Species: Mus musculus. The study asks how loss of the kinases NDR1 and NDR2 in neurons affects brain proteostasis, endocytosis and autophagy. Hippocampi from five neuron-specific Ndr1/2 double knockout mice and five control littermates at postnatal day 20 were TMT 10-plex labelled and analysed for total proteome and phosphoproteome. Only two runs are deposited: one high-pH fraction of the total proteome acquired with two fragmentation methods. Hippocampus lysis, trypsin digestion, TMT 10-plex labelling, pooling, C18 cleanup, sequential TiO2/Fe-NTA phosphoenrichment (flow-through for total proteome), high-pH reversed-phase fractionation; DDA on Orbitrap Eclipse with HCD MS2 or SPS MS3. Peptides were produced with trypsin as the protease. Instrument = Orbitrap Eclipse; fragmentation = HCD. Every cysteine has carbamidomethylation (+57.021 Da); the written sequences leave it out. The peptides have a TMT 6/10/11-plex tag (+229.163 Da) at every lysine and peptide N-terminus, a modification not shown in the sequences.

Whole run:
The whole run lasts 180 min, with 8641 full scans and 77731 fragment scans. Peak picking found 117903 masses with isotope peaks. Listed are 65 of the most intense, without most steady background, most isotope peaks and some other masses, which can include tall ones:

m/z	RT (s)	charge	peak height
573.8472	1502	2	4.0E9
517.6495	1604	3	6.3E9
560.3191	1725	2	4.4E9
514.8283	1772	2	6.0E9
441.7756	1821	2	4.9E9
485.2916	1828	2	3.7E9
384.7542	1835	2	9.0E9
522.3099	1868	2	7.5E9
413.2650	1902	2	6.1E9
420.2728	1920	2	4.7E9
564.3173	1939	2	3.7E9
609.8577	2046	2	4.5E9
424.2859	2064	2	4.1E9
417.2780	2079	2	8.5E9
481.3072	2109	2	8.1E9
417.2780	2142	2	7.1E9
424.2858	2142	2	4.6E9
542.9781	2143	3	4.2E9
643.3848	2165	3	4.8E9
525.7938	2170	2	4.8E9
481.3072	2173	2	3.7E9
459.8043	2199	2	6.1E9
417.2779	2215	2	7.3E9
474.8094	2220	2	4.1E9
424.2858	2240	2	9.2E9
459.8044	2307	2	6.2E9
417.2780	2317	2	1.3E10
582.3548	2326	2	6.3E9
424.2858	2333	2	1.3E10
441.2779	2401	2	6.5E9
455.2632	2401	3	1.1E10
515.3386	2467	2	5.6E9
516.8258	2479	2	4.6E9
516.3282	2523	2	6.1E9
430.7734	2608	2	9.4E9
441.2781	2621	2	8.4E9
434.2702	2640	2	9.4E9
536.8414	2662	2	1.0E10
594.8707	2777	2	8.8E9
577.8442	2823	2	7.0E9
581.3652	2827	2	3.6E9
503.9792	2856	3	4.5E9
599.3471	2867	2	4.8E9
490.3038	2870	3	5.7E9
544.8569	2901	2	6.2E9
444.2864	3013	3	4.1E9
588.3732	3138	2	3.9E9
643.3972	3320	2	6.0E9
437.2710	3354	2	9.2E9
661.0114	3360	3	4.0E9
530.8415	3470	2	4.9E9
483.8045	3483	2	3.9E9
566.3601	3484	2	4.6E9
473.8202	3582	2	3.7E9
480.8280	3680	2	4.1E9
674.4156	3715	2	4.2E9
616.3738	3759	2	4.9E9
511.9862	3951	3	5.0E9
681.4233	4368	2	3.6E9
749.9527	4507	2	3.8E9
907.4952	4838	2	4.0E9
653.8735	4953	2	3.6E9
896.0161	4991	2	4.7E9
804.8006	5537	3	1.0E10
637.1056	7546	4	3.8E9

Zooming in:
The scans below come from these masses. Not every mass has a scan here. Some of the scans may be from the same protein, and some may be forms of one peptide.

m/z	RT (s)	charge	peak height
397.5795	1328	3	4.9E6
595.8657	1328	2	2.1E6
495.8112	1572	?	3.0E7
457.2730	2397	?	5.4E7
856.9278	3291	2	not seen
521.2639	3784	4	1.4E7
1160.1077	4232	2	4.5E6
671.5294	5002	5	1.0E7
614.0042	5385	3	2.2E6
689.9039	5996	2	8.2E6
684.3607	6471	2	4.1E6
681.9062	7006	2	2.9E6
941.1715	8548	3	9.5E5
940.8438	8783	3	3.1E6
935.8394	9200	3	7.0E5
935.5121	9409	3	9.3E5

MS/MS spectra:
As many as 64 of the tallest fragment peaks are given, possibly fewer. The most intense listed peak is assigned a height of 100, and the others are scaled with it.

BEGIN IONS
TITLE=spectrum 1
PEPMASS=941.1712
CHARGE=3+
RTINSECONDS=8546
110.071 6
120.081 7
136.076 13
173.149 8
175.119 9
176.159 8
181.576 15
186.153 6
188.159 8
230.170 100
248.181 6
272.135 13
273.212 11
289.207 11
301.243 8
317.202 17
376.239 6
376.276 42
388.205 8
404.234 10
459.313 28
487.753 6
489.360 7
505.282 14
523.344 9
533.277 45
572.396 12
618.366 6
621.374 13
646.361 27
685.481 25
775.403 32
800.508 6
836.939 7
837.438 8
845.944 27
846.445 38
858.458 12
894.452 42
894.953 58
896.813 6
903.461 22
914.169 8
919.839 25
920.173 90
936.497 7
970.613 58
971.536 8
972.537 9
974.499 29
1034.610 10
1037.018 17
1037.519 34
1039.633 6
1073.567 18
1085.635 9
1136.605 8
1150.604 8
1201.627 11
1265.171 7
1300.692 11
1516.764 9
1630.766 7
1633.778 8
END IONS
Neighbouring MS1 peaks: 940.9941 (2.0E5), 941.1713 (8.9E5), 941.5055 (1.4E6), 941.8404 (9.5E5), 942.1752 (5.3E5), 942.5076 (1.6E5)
Top candidate: SSEIEQAVQSLDRN(deam)GIDLLM(ox)K
Confidence: 98%
Source protein: Actin-related protein 2/3 complex subunit 5-like protein (Arpc5l, Q9D898)
Interpreted peaks: 376.28 is y1 +K; 1034.61 is y7; 317.20 is b1 +S; 404.23 is b2 +S; 533.28 is b3 +E; 646.36 is b4 +I; 775.40 is b5 +E; 903.46 is b6 +Q; 974.50 is b7 +A; 1073.57 is b8 +V; 1201.63 is b9 +Q; 1516.76 is b12 +SLD; 836.94 is b13^2 +R; 894.45 is b14^2 +N(deam); 1037.02 is b17^2 +GID; 459.31 is y2-CH4SO; 572.40 is y3-CH4SO; 685.48 is y4-CH4SO; 800.51 is y5-CH4SO; 970.61 is y7-CH4SO; 1085.64 is y8-CH4SO; 1136.61 is y18-NH3^2; 289.21 is a1; 376.24 is a2; 505.28 is a3; 618.37 is a4; 919.84 is parent-CH4SO^3; 230.17 is tag ion; 837.44 is b13^2 isotope; 894.95 is b14^2 isotope; 1037.52 is b17^2 isotope

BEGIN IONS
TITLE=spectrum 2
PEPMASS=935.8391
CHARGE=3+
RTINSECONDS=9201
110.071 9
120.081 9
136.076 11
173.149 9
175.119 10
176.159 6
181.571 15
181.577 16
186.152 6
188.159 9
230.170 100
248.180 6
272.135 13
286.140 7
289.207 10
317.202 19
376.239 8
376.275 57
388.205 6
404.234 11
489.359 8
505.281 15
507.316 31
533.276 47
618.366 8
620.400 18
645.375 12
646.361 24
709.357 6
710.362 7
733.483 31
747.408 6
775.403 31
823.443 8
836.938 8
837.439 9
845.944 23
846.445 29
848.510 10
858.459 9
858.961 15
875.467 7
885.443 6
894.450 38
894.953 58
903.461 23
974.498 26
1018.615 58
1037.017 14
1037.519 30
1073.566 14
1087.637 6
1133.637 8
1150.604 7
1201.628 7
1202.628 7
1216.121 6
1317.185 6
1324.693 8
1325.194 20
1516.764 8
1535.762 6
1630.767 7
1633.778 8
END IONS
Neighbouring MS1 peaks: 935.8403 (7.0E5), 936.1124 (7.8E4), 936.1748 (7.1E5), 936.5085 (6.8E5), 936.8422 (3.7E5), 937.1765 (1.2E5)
Compared with scan 1, the neutral mass is about 16.00 Da lighter. Recurring here: that scan's b7, b8, b9, b12, b13^2, b14^2, b17^2 and y1. Shifted by that mass: scan 1's y7 to 1018.62.
Top candidate: SSEIEQAVQSLDRN(deam)GIDLLMK
Confidence: 99%
Source protein: Actin-related protein 2/3 complex subunit 5-like protein (Arpc5l, Q9D898)
Interpreted peaks: 376.28 is y1 +K; 507.32 is y2 +M; 620.40 is y3 +L; 733.48 is y4 +L; 848.51 is y5 +D; 1018.62 is y7 +GI; 1133.64 is y8 +N(deam); 645.38 is y9^2 +R; 317.20 is b1 +S; 404.23 is b2 +S; 533.28 is b3 +E; 646.36 is b4 +I; 775.40 is b5 +E; 903.46 is b6 +Q; 974.50 is b7 +A; 1073.57 is b8 +V; 1201.63 is b9 +Q; 1516.76 is b12 +SLD; 836.94 is b13^2 +R; 894.45 is b14^2 +N(deam); 1037.02 is b17^2 +GID; 858.46 is y13-NH3^2; 885.44 is b6-H2O; 289.21 is a1; 376.24 is a2; 505.28 is a3; 618.37 is a4; 747.41 is a5; 875.47 is a6; 272.14 is internal DR; 286.14 is internal N(deam)GI; 230.17 is tag ion; 837.44 is b13^2 isotope; 858.96 is y13-NH3^2 isotope; 894.95 is b14^2 isotope; 1037.52 is b17^2 isotope; 1202.63 is b9 isotope

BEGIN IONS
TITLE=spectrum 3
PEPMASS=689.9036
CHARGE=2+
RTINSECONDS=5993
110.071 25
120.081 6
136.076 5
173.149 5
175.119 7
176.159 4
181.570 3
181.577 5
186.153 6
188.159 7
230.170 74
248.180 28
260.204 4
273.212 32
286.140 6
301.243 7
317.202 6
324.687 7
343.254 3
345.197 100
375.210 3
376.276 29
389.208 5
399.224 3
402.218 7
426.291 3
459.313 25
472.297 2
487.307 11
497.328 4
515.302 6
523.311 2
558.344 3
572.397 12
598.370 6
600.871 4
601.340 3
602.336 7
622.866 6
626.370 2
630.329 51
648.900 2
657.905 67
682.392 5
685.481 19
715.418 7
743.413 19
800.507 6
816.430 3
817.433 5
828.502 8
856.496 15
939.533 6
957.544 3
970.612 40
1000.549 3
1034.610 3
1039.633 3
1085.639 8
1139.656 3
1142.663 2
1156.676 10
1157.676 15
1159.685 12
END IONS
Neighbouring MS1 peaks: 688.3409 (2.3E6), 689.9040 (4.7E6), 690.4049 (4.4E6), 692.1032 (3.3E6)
Top candidate: N(deam)GIDLLM(ox)K
Confidence: 99%
Source protein: Actin-related protein 2/3 complex subunit 5-like protein (Arpc5l, Q9D898)
Interpreted peaks: 376.28 is y1 +K; 523.31 is y2 +M(ox); 1034.61 is y7; 345.20 is b1 +N(deam); 402.22 is b2 +G; 515.30 is b3 +I; 630.33 is b4 +D; 743.41 is b5 +L; 856.50 is b6 +L; 459.31 is y2-CH4SO; 572.40 is y3-CH4SO; 685.48 is y4-CH4SO; 800.51 is y5-CH4SO; 970.61 is y7-CH4SO; 939.53 is b7-CH4SO; 317.20 is a1; 487.31 is a3; 602.34 is a4; 715.42 is a5; 828.50 is a6; 657.91 is parent-CH4SO^2; 286.14 is internal GID; 399.22 is internal GIDL; 230.17 is tag ion

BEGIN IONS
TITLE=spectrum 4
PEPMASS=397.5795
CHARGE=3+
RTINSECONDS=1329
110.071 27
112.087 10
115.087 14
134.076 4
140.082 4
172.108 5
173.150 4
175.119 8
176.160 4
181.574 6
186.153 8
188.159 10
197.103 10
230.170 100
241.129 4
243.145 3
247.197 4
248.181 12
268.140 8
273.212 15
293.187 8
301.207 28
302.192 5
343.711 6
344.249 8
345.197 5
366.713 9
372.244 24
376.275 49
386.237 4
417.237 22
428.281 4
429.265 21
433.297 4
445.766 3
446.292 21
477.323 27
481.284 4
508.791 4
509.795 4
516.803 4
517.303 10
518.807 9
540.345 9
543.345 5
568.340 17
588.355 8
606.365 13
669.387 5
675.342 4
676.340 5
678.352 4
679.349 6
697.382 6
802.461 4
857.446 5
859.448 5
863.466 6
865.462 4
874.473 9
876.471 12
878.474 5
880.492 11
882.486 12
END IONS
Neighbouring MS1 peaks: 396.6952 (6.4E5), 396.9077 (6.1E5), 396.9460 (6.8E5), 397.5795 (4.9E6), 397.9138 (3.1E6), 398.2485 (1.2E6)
Top candidate: AAGRETK
Confidence: 99%
Source protein: Muscular LMNA-interacting protein (Mlip, Q5FW52)
Interpreted peaks: 376.28 is y1 +K; 477.32 is y2 +T; 606.37 is y3 +E; 445.77 is y6^2 +AGR; 301.21 is b1 +A; 372.24 is b2 +A; 429.27 is b3 +G; 293.19 is b4^2 +R; 588.36 is y3-H2O; 802.46 is y5-NH3; 568.34 is b4-NH3; 697.38 is b5-NH3; 273.21 is a1; 344.25 is a2; 112.09 is imm R-NH3; 230.17 is tag ion

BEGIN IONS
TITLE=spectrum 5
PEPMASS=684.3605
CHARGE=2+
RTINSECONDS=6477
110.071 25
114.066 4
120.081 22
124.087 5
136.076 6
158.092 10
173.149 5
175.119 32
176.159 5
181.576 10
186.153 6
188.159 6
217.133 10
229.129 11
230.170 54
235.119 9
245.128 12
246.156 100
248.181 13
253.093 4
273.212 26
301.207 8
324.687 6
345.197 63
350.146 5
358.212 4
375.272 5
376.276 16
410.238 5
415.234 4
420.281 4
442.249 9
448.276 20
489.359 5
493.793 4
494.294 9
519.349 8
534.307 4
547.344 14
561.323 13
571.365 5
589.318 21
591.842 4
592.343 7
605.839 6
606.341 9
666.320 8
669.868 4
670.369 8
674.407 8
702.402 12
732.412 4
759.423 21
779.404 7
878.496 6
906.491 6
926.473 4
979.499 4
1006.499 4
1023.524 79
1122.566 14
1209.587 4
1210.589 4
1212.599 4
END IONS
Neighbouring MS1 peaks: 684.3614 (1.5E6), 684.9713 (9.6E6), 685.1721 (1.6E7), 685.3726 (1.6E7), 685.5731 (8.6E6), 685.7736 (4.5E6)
Top candidate: DPFLGFTDAR
Confidence: 99%
Source protein: B-cell lymphoma/leukemia 11B (Bcl11b, Q99PV8)
Interpreted peaks: 175.12 is y1 +R; 246.16 is y2 +A; 666.32 is y6; 779.40 is y7 +L; 926.47 is y8 +F; 1023.52 is y9 +P; 345.20 is b1 +D; 442.25 is b2 +P; 589.32 is b3 +F; 702.40 is b4 +L; 759.42 is b5 +G; 906.49 is b6 +F; 1122.57 is b8 +TD; 158.09 is y1-NH3; 229.13 is y2-NH3; 1006.50 is y9-NH3; 561.32 is a3; 674.41 is a4; 878.50 is a6; 217.13 is internal PF-CO; 245.13 is internal PF; 358.21 is internal PFL; 415.23 is internal PFLG; 120.08 is imm F; 230.17 is tag ion

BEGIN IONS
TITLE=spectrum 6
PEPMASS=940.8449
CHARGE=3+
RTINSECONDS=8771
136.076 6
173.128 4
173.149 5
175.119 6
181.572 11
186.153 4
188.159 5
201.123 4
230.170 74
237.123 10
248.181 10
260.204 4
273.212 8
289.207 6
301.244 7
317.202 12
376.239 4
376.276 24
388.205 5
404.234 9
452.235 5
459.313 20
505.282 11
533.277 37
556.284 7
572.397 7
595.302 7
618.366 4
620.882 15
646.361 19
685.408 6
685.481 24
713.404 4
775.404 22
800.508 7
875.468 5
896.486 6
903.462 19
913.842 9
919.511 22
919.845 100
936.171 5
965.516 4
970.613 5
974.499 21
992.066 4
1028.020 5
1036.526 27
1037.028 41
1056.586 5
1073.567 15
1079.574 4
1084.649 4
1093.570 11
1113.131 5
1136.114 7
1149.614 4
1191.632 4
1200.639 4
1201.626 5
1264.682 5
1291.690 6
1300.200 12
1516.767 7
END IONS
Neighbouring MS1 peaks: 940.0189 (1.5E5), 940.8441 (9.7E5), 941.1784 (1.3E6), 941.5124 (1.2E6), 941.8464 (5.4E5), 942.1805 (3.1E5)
Compared with scan 1, this peptide measures about 0.98 Da lighter. Recurring here: scan 1's b4, b5, b6, b7, b8, b9, b12 and y1. Moved by the same mass, divided by the ion's charge: scan 1's b17^2 to 1036.53.
Top candidate: SSEIEQAVQSLDRNGIDLLM(ox)K
Confidence: 99%
Source protein: Actin-related protein 2/3 complex subunit 5-like protein (Arpc5l, Q9D898)
Interpreted peaks: 376.28 is y1 +K; 317.20 is b1 +S; 404.23 is b2 +S; 533.28 is b3 +E; 646.36 is b4 +I; 775.40 is b5 +E; 903.46 is b6 +Q; 974.50 is b7 +A; 1073.57 is b8 +V; 1201.63 is b9 +Q; 1516.77 is b12 +SLD; 1036.53 is b17^2; 1149.61 is b19^2 +LL; 459.31 is y2-CH4SO; 572.40 is y3-CH4SO; 685.48 is y4-CH4SO; 800.51 is y5-CH4SO; 970.61 is y7-CH4SO; 1084.65 is y8-CH4SO; 1079.57 is y17-NH3^2; 1136.11 is y18-NH3^2; 1200.64 is y19-NH3^2; 1028.02 is b17-NH3^2; 289.21 is a1; 376.24 is a2; 505.28 is a3; 618.37 is a4; 875.47 is a6; 919.51 is parent-CH4SO^3; 230.17 is tag ion; 1037.03 is b17^2 isotope

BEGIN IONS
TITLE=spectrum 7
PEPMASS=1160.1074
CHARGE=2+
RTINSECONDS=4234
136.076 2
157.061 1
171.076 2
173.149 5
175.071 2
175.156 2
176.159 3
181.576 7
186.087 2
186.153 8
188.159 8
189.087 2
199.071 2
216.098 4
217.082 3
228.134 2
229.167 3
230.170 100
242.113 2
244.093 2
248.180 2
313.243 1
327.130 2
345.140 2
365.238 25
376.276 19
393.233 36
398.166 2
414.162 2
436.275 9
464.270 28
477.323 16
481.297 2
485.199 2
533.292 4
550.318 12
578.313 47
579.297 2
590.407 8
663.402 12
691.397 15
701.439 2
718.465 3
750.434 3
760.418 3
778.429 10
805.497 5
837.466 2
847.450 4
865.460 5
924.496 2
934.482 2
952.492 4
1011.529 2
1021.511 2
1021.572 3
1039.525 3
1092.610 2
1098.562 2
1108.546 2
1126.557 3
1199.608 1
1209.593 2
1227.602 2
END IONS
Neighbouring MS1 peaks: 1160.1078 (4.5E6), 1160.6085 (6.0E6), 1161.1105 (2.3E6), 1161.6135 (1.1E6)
Top candidate: YANLSSSSSTASESQLTK
Confidence: 99%
Source protein: Muscular LMNA-interacting protein (Mlip, Q5FW52)
Interpreted peaks: 376.28 is y1 +K; 477.32 is y2 +T; 590.41 is y3 +L; 718.47 is y4 +Q; 805.50 is y5 +S; 1021.57 is y7 +SE; 1092.61 is y8 +A; 393.23 is b1 +Y; 464.27 is b2 +A; 578.31 is b3 +N; 691.40 is b4 +L; 778.43 is b5 +S; 865.46 is b6 +S; 952.49 is b7 +S; 1039.53 is b8 +S; 1126.56 is b9 +S; 1227.60 is b10 +T; 701.44 is y4-NH3; 760.42 is b5-H2O; 847.45 is b6-H2O; 934.48 is b7-H2O; 1021.51 is b8-H2O; 1108.55 is b9-H2O; 1209.59 is b10-H2O; 365.24 is a1; 436.28 is a2; 550.32 is a3; 663.40 is a4; 750.43 is a5; 837.47 is a6; 924.50 is a7; 1011.53 is a8; 1098.56 is a9; 1199.61 is a10; 157.06 is internal SS-H2O; 171.08 is internal ST-H2O; 175.07 is internal SS; 186.09 is internal AN; 189.09 is internal ST; 199.07 is internal SE-H2O; 216.10 is internal SQ; 217.08 is internal SE; 228.13 is internal NL; 327.13 is internal ESQ-H2O; 345.14 is internal ESQ; 136.08 is imm Y; 230.17 is tag ion

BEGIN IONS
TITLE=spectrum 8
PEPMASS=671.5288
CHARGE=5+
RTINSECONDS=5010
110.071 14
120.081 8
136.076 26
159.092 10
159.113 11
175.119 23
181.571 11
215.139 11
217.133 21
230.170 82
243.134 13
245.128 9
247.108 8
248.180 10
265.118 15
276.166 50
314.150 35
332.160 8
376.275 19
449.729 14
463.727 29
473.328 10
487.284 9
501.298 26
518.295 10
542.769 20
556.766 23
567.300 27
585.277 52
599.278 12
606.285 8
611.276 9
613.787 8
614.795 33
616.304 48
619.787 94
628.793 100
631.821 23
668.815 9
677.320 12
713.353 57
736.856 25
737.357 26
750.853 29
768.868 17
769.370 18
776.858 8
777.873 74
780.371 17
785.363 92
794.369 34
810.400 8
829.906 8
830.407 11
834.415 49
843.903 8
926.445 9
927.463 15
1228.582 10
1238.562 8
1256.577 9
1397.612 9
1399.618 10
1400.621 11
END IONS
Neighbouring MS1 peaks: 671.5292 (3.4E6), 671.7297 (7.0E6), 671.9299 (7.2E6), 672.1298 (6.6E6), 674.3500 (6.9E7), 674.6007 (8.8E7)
Top candidate: RDHCQWGSPFSVIEYECKPNETR
Confidence: 99%
Source protein: CB1 cannabinoid receptor-interacting protein 1 (Cnrip1, Q5M8N0)
Interpreted peaks: 175.12 is y1 +R; 276.17 is y2 +T; 616.30 is y5 +PNE; 487.28 is y6^2 +K; 567.30 is y7^2 +C; 631.82 is y8^2 +E; 713.35 is y9^2 +Y; 777.87 is y10^2 +E; 834.42 is y11^2 +I; 927.46 is y13^2 +SV; 501.30 is b2 +RD; 926.45 is b5 +HCQ; 463.73 is b5^2; 556.77 is b6^2 +W; 585.28 is b7^2 +G; 1256.58 is b8 +S; 628.79 is b8^2; 677.32 is b9^2 +P; 750.85 is b10^2 +F; 794.37 is b11^2 +S; 843.90 is b12^2 +V; 599.28 is y5-NH3; 768.87 is y10-H2O^2; 780.37 is b4-H2O; 1238.56 is b8-H2O; 619.79 is b8-H2O^2; 785.36 is b11-H2O^2; 1228.58 is a8; 215.14 is internal IE-CO; 217.13 is internal PF-CO; 243.13 is internal IE; 245.13 is internal PF; 314.15 is internal SPF-H2O; 332.16 is internal SPF; 518.30 is internal CK; 810.40 is internal YECK; 110.07 is imm H; 120.08 is imm F; 136.08 is imm Y; 159.09 is imm W; 230.17 is tag ion; 769.37 is y10-H2O^2 isotope

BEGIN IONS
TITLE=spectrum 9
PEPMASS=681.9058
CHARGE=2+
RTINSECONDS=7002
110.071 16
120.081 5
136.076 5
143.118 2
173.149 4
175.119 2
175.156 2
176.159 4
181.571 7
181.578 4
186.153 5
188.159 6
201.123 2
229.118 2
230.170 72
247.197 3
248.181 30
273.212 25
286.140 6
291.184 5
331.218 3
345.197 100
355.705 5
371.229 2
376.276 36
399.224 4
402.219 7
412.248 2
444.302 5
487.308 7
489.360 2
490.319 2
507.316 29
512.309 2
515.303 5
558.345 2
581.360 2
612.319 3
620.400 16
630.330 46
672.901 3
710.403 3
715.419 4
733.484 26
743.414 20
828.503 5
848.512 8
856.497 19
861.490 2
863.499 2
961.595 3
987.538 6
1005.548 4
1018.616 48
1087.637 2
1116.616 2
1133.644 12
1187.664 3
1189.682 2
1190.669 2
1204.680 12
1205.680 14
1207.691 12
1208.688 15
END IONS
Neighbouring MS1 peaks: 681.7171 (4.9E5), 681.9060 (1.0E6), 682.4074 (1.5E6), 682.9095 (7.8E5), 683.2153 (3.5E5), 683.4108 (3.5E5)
Relative to scan 3, this peptide measures about 16.00 Da lighter. The peaks in common include that scan's b1, b2, b3, b4, b5, b6 and y1. Shifted by that mass: scan 3's y2 to 507.32, y7 to 1018.62.
Top candidate: N(deam)GIDLLMK
Confidence: 99%
Source protein: Actin-related protein 2/3 complex subunit 5-like protein (Arpc5l, Q9D898)
Interpreted peaks: 376.28 is y1 +K; 507.32 is y2 +M; 620.40 is y3 +L; 733.48 is y4 +L; 848.51 is y5 +D; 961.60 is y6 +I; 1018.62 is y7 +G; 345.20 is b1 +N(deam); 402.22 is b2 +G; 515.30 is b3 +I; 630.33 is b4 +D; 743.41 is b5 +L; 856.50 is b6 +L; 987.54 is b7 +M; 612.32 is b4-H2O; 487.31 is a3; 715.42 is a5; 828.50 is a6; 672.90 is parent-H2O^2; 201.12 is internal ID-CO; 229.12 is internal ID; 286.14 is internal GID; 399.22 is internal GIDL; 230.17 is tag ion

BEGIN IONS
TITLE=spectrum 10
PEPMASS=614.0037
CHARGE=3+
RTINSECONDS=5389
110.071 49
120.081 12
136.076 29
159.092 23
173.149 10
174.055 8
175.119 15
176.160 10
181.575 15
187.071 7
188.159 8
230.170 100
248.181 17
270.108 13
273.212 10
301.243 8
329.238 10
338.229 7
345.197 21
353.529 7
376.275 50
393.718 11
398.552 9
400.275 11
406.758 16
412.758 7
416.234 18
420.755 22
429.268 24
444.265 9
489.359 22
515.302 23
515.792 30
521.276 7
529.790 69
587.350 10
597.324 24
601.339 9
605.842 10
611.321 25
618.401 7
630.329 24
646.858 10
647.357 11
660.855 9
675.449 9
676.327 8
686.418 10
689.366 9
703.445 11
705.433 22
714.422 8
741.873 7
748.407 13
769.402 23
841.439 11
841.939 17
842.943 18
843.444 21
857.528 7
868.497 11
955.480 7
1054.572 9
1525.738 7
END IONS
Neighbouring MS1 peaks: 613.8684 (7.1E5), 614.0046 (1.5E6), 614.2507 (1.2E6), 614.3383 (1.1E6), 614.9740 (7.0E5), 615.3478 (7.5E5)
Top candidate: DVADRWYSEIK
Confidence: 99%
Source protein: Golgi-associated plant pathogenesis-related protein 1 (Glipr2, Q9CYL5)
Interpreted peaks: 376.28 is y1 +K; 489.36 is y2 +I; 618.40 is y3 +E; 705.43 is y4 +S; 868.50 is y5 +Y; 1054.57 is y6 +W; 605.84 is y7^2 +R; 748.41 is y10^2 +VAD; 345.20 is b1 +D; 444.27 is b2 +V; 515.30 is b3 +A; 630.33 is b4 +D; 393.72 is b5^2 +R; 676.33 is b9^2; 597.32 is y7-NH3^2; 769.40 is b5-NH3; 955.48 is b6-NH3; 136.08 is imm Y; 159.09 is imm W; 230.17 is tag ion

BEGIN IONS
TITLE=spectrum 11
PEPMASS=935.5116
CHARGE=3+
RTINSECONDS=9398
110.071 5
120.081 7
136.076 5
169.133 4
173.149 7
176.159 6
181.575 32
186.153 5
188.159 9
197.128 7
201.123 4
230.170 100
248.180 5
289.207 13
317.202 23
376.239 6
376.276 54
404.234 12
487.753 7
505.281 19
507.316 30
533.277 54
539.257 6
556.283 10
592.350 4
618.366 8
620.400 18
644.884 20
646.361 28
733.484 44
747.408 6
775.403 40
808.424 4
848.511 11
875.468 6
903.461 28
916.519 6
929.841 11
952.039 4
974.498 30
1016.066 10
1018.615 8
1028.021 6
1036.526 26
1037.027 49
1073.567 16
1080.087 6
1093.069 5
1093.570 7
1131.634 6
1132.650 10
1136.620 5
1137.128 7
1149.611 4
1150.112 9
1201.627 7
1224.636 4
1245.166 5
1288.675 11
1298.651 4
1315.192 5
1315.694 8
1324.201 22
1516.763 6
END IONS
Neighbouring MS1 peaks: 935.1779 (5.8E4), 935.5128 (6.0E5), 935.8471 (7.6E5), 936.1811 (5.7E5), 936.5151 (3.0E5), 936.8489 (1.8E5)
Relative to scan 2, the neutral mass is about 0.98 Da lighter. Recurring here: that scan's b9, b12, y1, y2, y3, y4, y5 and y7. Moved by the same mass, divided by the ion's charge: scan 2's b17^2 to 1036.53, y8 to 1132.65, y9^2 to 644.88.
Top candidate: SSEIEQAVQSLDRNGIDLLMK
Confidence: 99%
Source protein: Actin-related protein 2/3 complex subunit 5-like protein (Arpc5l, Q9D898)
Interpreted peaks: 376.28 is y1 +K; 507.32 is y2 +M; 620.40 is y3 +L; 733.48 is y4 +L; 848.51 is y5 +D; 1018.62 is y7 +GI; 1132.65 is y8 +N; 644.88 is y9^2 +R; 1080.09 is y17^2; 1136.62 is y18^2 +I; 317.20 is b1 +S; 404.23 is b2 +S; 533.28 is b3 +E; 646.36 is b4 +I; 775.40 is b5 +E; 903.46 is b6 +Q; 974.50 is b7 +A; 1073.57 is b8 +V; 1201.63 is b9 +Q; 1516.76 is b12 +SLD; 1036.53 is b17^2; 1093.07 is b18^2 +L; 1149.61 is b19^2 +L; 1028.02 is b17-NH3^2; 289.21 is a1; 376.24 is a2; 505.28 is a3; 618.37 is a4; 747.41 is a5; 875.47 is a6; 929.84 is parent-NH3^3; 201.12 is internal SL; 230.17 is tag ion; 1037.03 is b17^2 isotope; 1093.57 is b18^2 isotope; 1137.13 is y18^2 isotope; 1150.11 is b19^2 isotope

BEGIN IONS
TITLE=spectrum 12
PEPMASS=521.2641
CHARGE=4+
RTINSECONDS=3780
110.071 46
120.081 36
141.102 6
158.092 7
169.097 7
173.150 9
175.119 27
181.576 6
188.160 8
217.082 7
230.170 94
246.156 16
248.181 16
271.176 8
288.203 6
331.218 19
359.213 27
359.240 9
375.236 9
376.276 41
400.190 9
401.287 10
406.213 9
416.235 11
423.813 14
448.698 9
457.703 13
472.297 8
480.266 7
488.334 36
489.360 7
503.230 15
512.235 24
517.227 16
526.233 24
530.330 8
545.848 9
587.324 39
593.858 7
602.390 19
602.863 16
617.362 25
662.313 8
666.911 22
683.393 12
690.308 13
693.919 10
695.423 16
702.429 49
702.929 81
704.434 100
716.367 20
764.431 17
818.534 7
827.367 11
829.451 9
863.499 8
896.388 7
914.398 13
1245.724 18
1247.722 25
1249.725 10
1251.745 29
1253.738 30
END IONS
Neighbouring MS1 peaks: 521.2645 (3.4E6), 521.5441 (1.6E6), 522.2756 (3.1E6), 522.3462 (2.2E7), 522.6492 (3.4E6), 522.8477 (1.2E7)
Top candidate: ADNCHSHPAVFSEILR
Confidence: 99%
Source protein: Platelet endothelial cell adhesion molecule (Pecam1, Q08481)
Interpreted peaks: 175.12 is y1 +R; 288.20 is y2 +L; 401.29 is y3 +I; 530.33 is y4 +E; 617.36 is y5 +S; 764.43 is y6 +F; 863.50 is y7 +V; 416.24 is b2 +AD; 690.31 is b4 +NC; 827.37 is b5 +H; 914.40 is b6 +S; 457.70 is b6^2; 526.23 is b7^2 +H; 158.09 is y1-NH3; 271.18 is y2-NH3; 896.39 is b6-H2O; 448.70 is b6-H2O^2; 517.23 is b7-H2O^2; 662.31 is a4; 110.07 is imm H; 120.08 is imm F; 230.17 is tag ion

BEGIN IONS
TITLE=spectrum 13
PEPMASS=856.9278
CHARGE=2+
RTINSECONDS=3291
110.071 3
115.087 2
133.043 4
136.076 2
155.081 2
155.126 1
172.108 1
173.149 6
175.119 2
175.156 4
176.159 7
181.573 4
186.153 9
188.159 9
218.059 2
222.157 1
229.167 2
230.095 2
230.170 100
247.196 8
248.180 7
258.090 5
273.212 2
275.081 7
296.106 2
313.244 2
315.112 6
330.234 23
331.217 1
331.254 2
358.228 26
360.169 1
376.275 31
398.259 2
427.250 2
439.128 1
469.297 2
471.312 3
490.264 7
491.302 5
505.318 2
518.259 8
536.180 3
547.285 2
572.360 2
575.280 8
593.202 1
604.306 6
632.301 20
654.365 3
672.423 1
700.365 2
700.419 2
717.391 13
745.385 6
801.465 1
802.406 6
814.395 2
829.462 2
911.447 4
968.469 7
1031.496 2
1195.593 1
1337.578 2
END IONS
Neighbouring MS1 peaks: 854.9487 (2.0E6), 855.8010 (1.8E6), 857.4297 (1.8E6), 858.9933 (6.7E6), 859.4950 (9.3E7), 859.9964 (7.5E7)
Top candidate: QCGGLGPCYDK
Confidence: 99%
Source protein: B-cell lymphoma/leukemia 11B (Bcl11b, Q99PV8)
Interpreted peaks: 376.28 is y1 +K; 491.30 is y2 +D; 654.37 is y3 +Y; 814.40 is y4 +C; 911.45 is y5 +P; 968.47 is y6 +G; 1195.59 is y9 +GGL; 358.23 is b1 +Q; 518.26 is b2 +C; 575.28 is b3 +G; 632.30 is b4 +G; 745.39 is b5 +L; 802.41 is b6 +G; 1337.58 is b10; 330.23 is a1; 490.26 is a2; 547.29 is a3; 604.31 is a4; 717.39 is a5; 275.08 is internal CGG; 315.11 is internal GPC; 439.13 is internal CYD; 536.18 is internal PCYD; 133.04 is imm C(cam); 136.08 is imm Y; 230.17 is tag ion

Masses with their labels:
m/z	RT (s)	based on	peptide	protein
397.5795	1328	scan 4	AAGRETK	Mlip
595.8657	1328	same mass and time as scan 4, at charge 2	AAGRETK	Mlip
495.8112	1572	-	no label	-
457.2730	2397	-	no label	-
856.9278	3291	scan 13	QCGGLGPCYDK	Bcl11b
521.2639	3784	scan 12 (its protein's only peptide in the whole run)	ADNCHSHPAVFSEILR	Pecam1 (rests on one peptide)
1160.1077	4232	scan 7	YANLSSSSSTASESQLTK	Mlip
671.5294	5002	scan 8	RDHCQWGSPFSVIEYECKPNETR	Cnrip1
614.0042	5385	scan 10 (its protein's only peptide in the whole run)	DVADRWYSEIK	Glipr2 (rests on one peptide)
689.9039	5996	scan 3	N(deam)GIDLLM(ox)K	Arpc5l
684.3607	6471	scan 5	DPFLGFTDAR	Bcl11b
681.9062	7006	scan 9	N(deam)GIDLLMK	Arpc5l
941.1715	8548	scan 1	SSEIEQAVQSLDRN(deam)GIDLLM(ox)K	Arpc5l
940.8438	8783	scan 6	SSEIEQAVQSLDRNGIDLLM(ox)K	Arpc5l
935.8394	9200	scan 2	SSEIEQAVQSLDRN(deam)GIDLLMK	Arpc5l
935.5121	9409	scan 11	SSEIEQAVQSLDRNGIDLLMK	Arpc5l

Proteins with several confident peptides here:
- Scans 1, 2, 3, 6, 9 and 11: 2 peptides of Actin-related protein 2/3 complex subunit 5-like protein (Arpc5l, Q9D898). These scans cover residues 90-110 of its 153 residues.
- Scans 4 and 7: 2 peptides of Muscular LMNA-interacting protein (Mlip, Q5FW52). These scans cover residues 815-839 of its 967 residues.
- Scans 5 and 13: 2 peptides of B-cell lymphoma/leukemia 11B (Bcl11b, Q99PV8). These scans cover residues 80-90 and 714-723 of its 884 residues.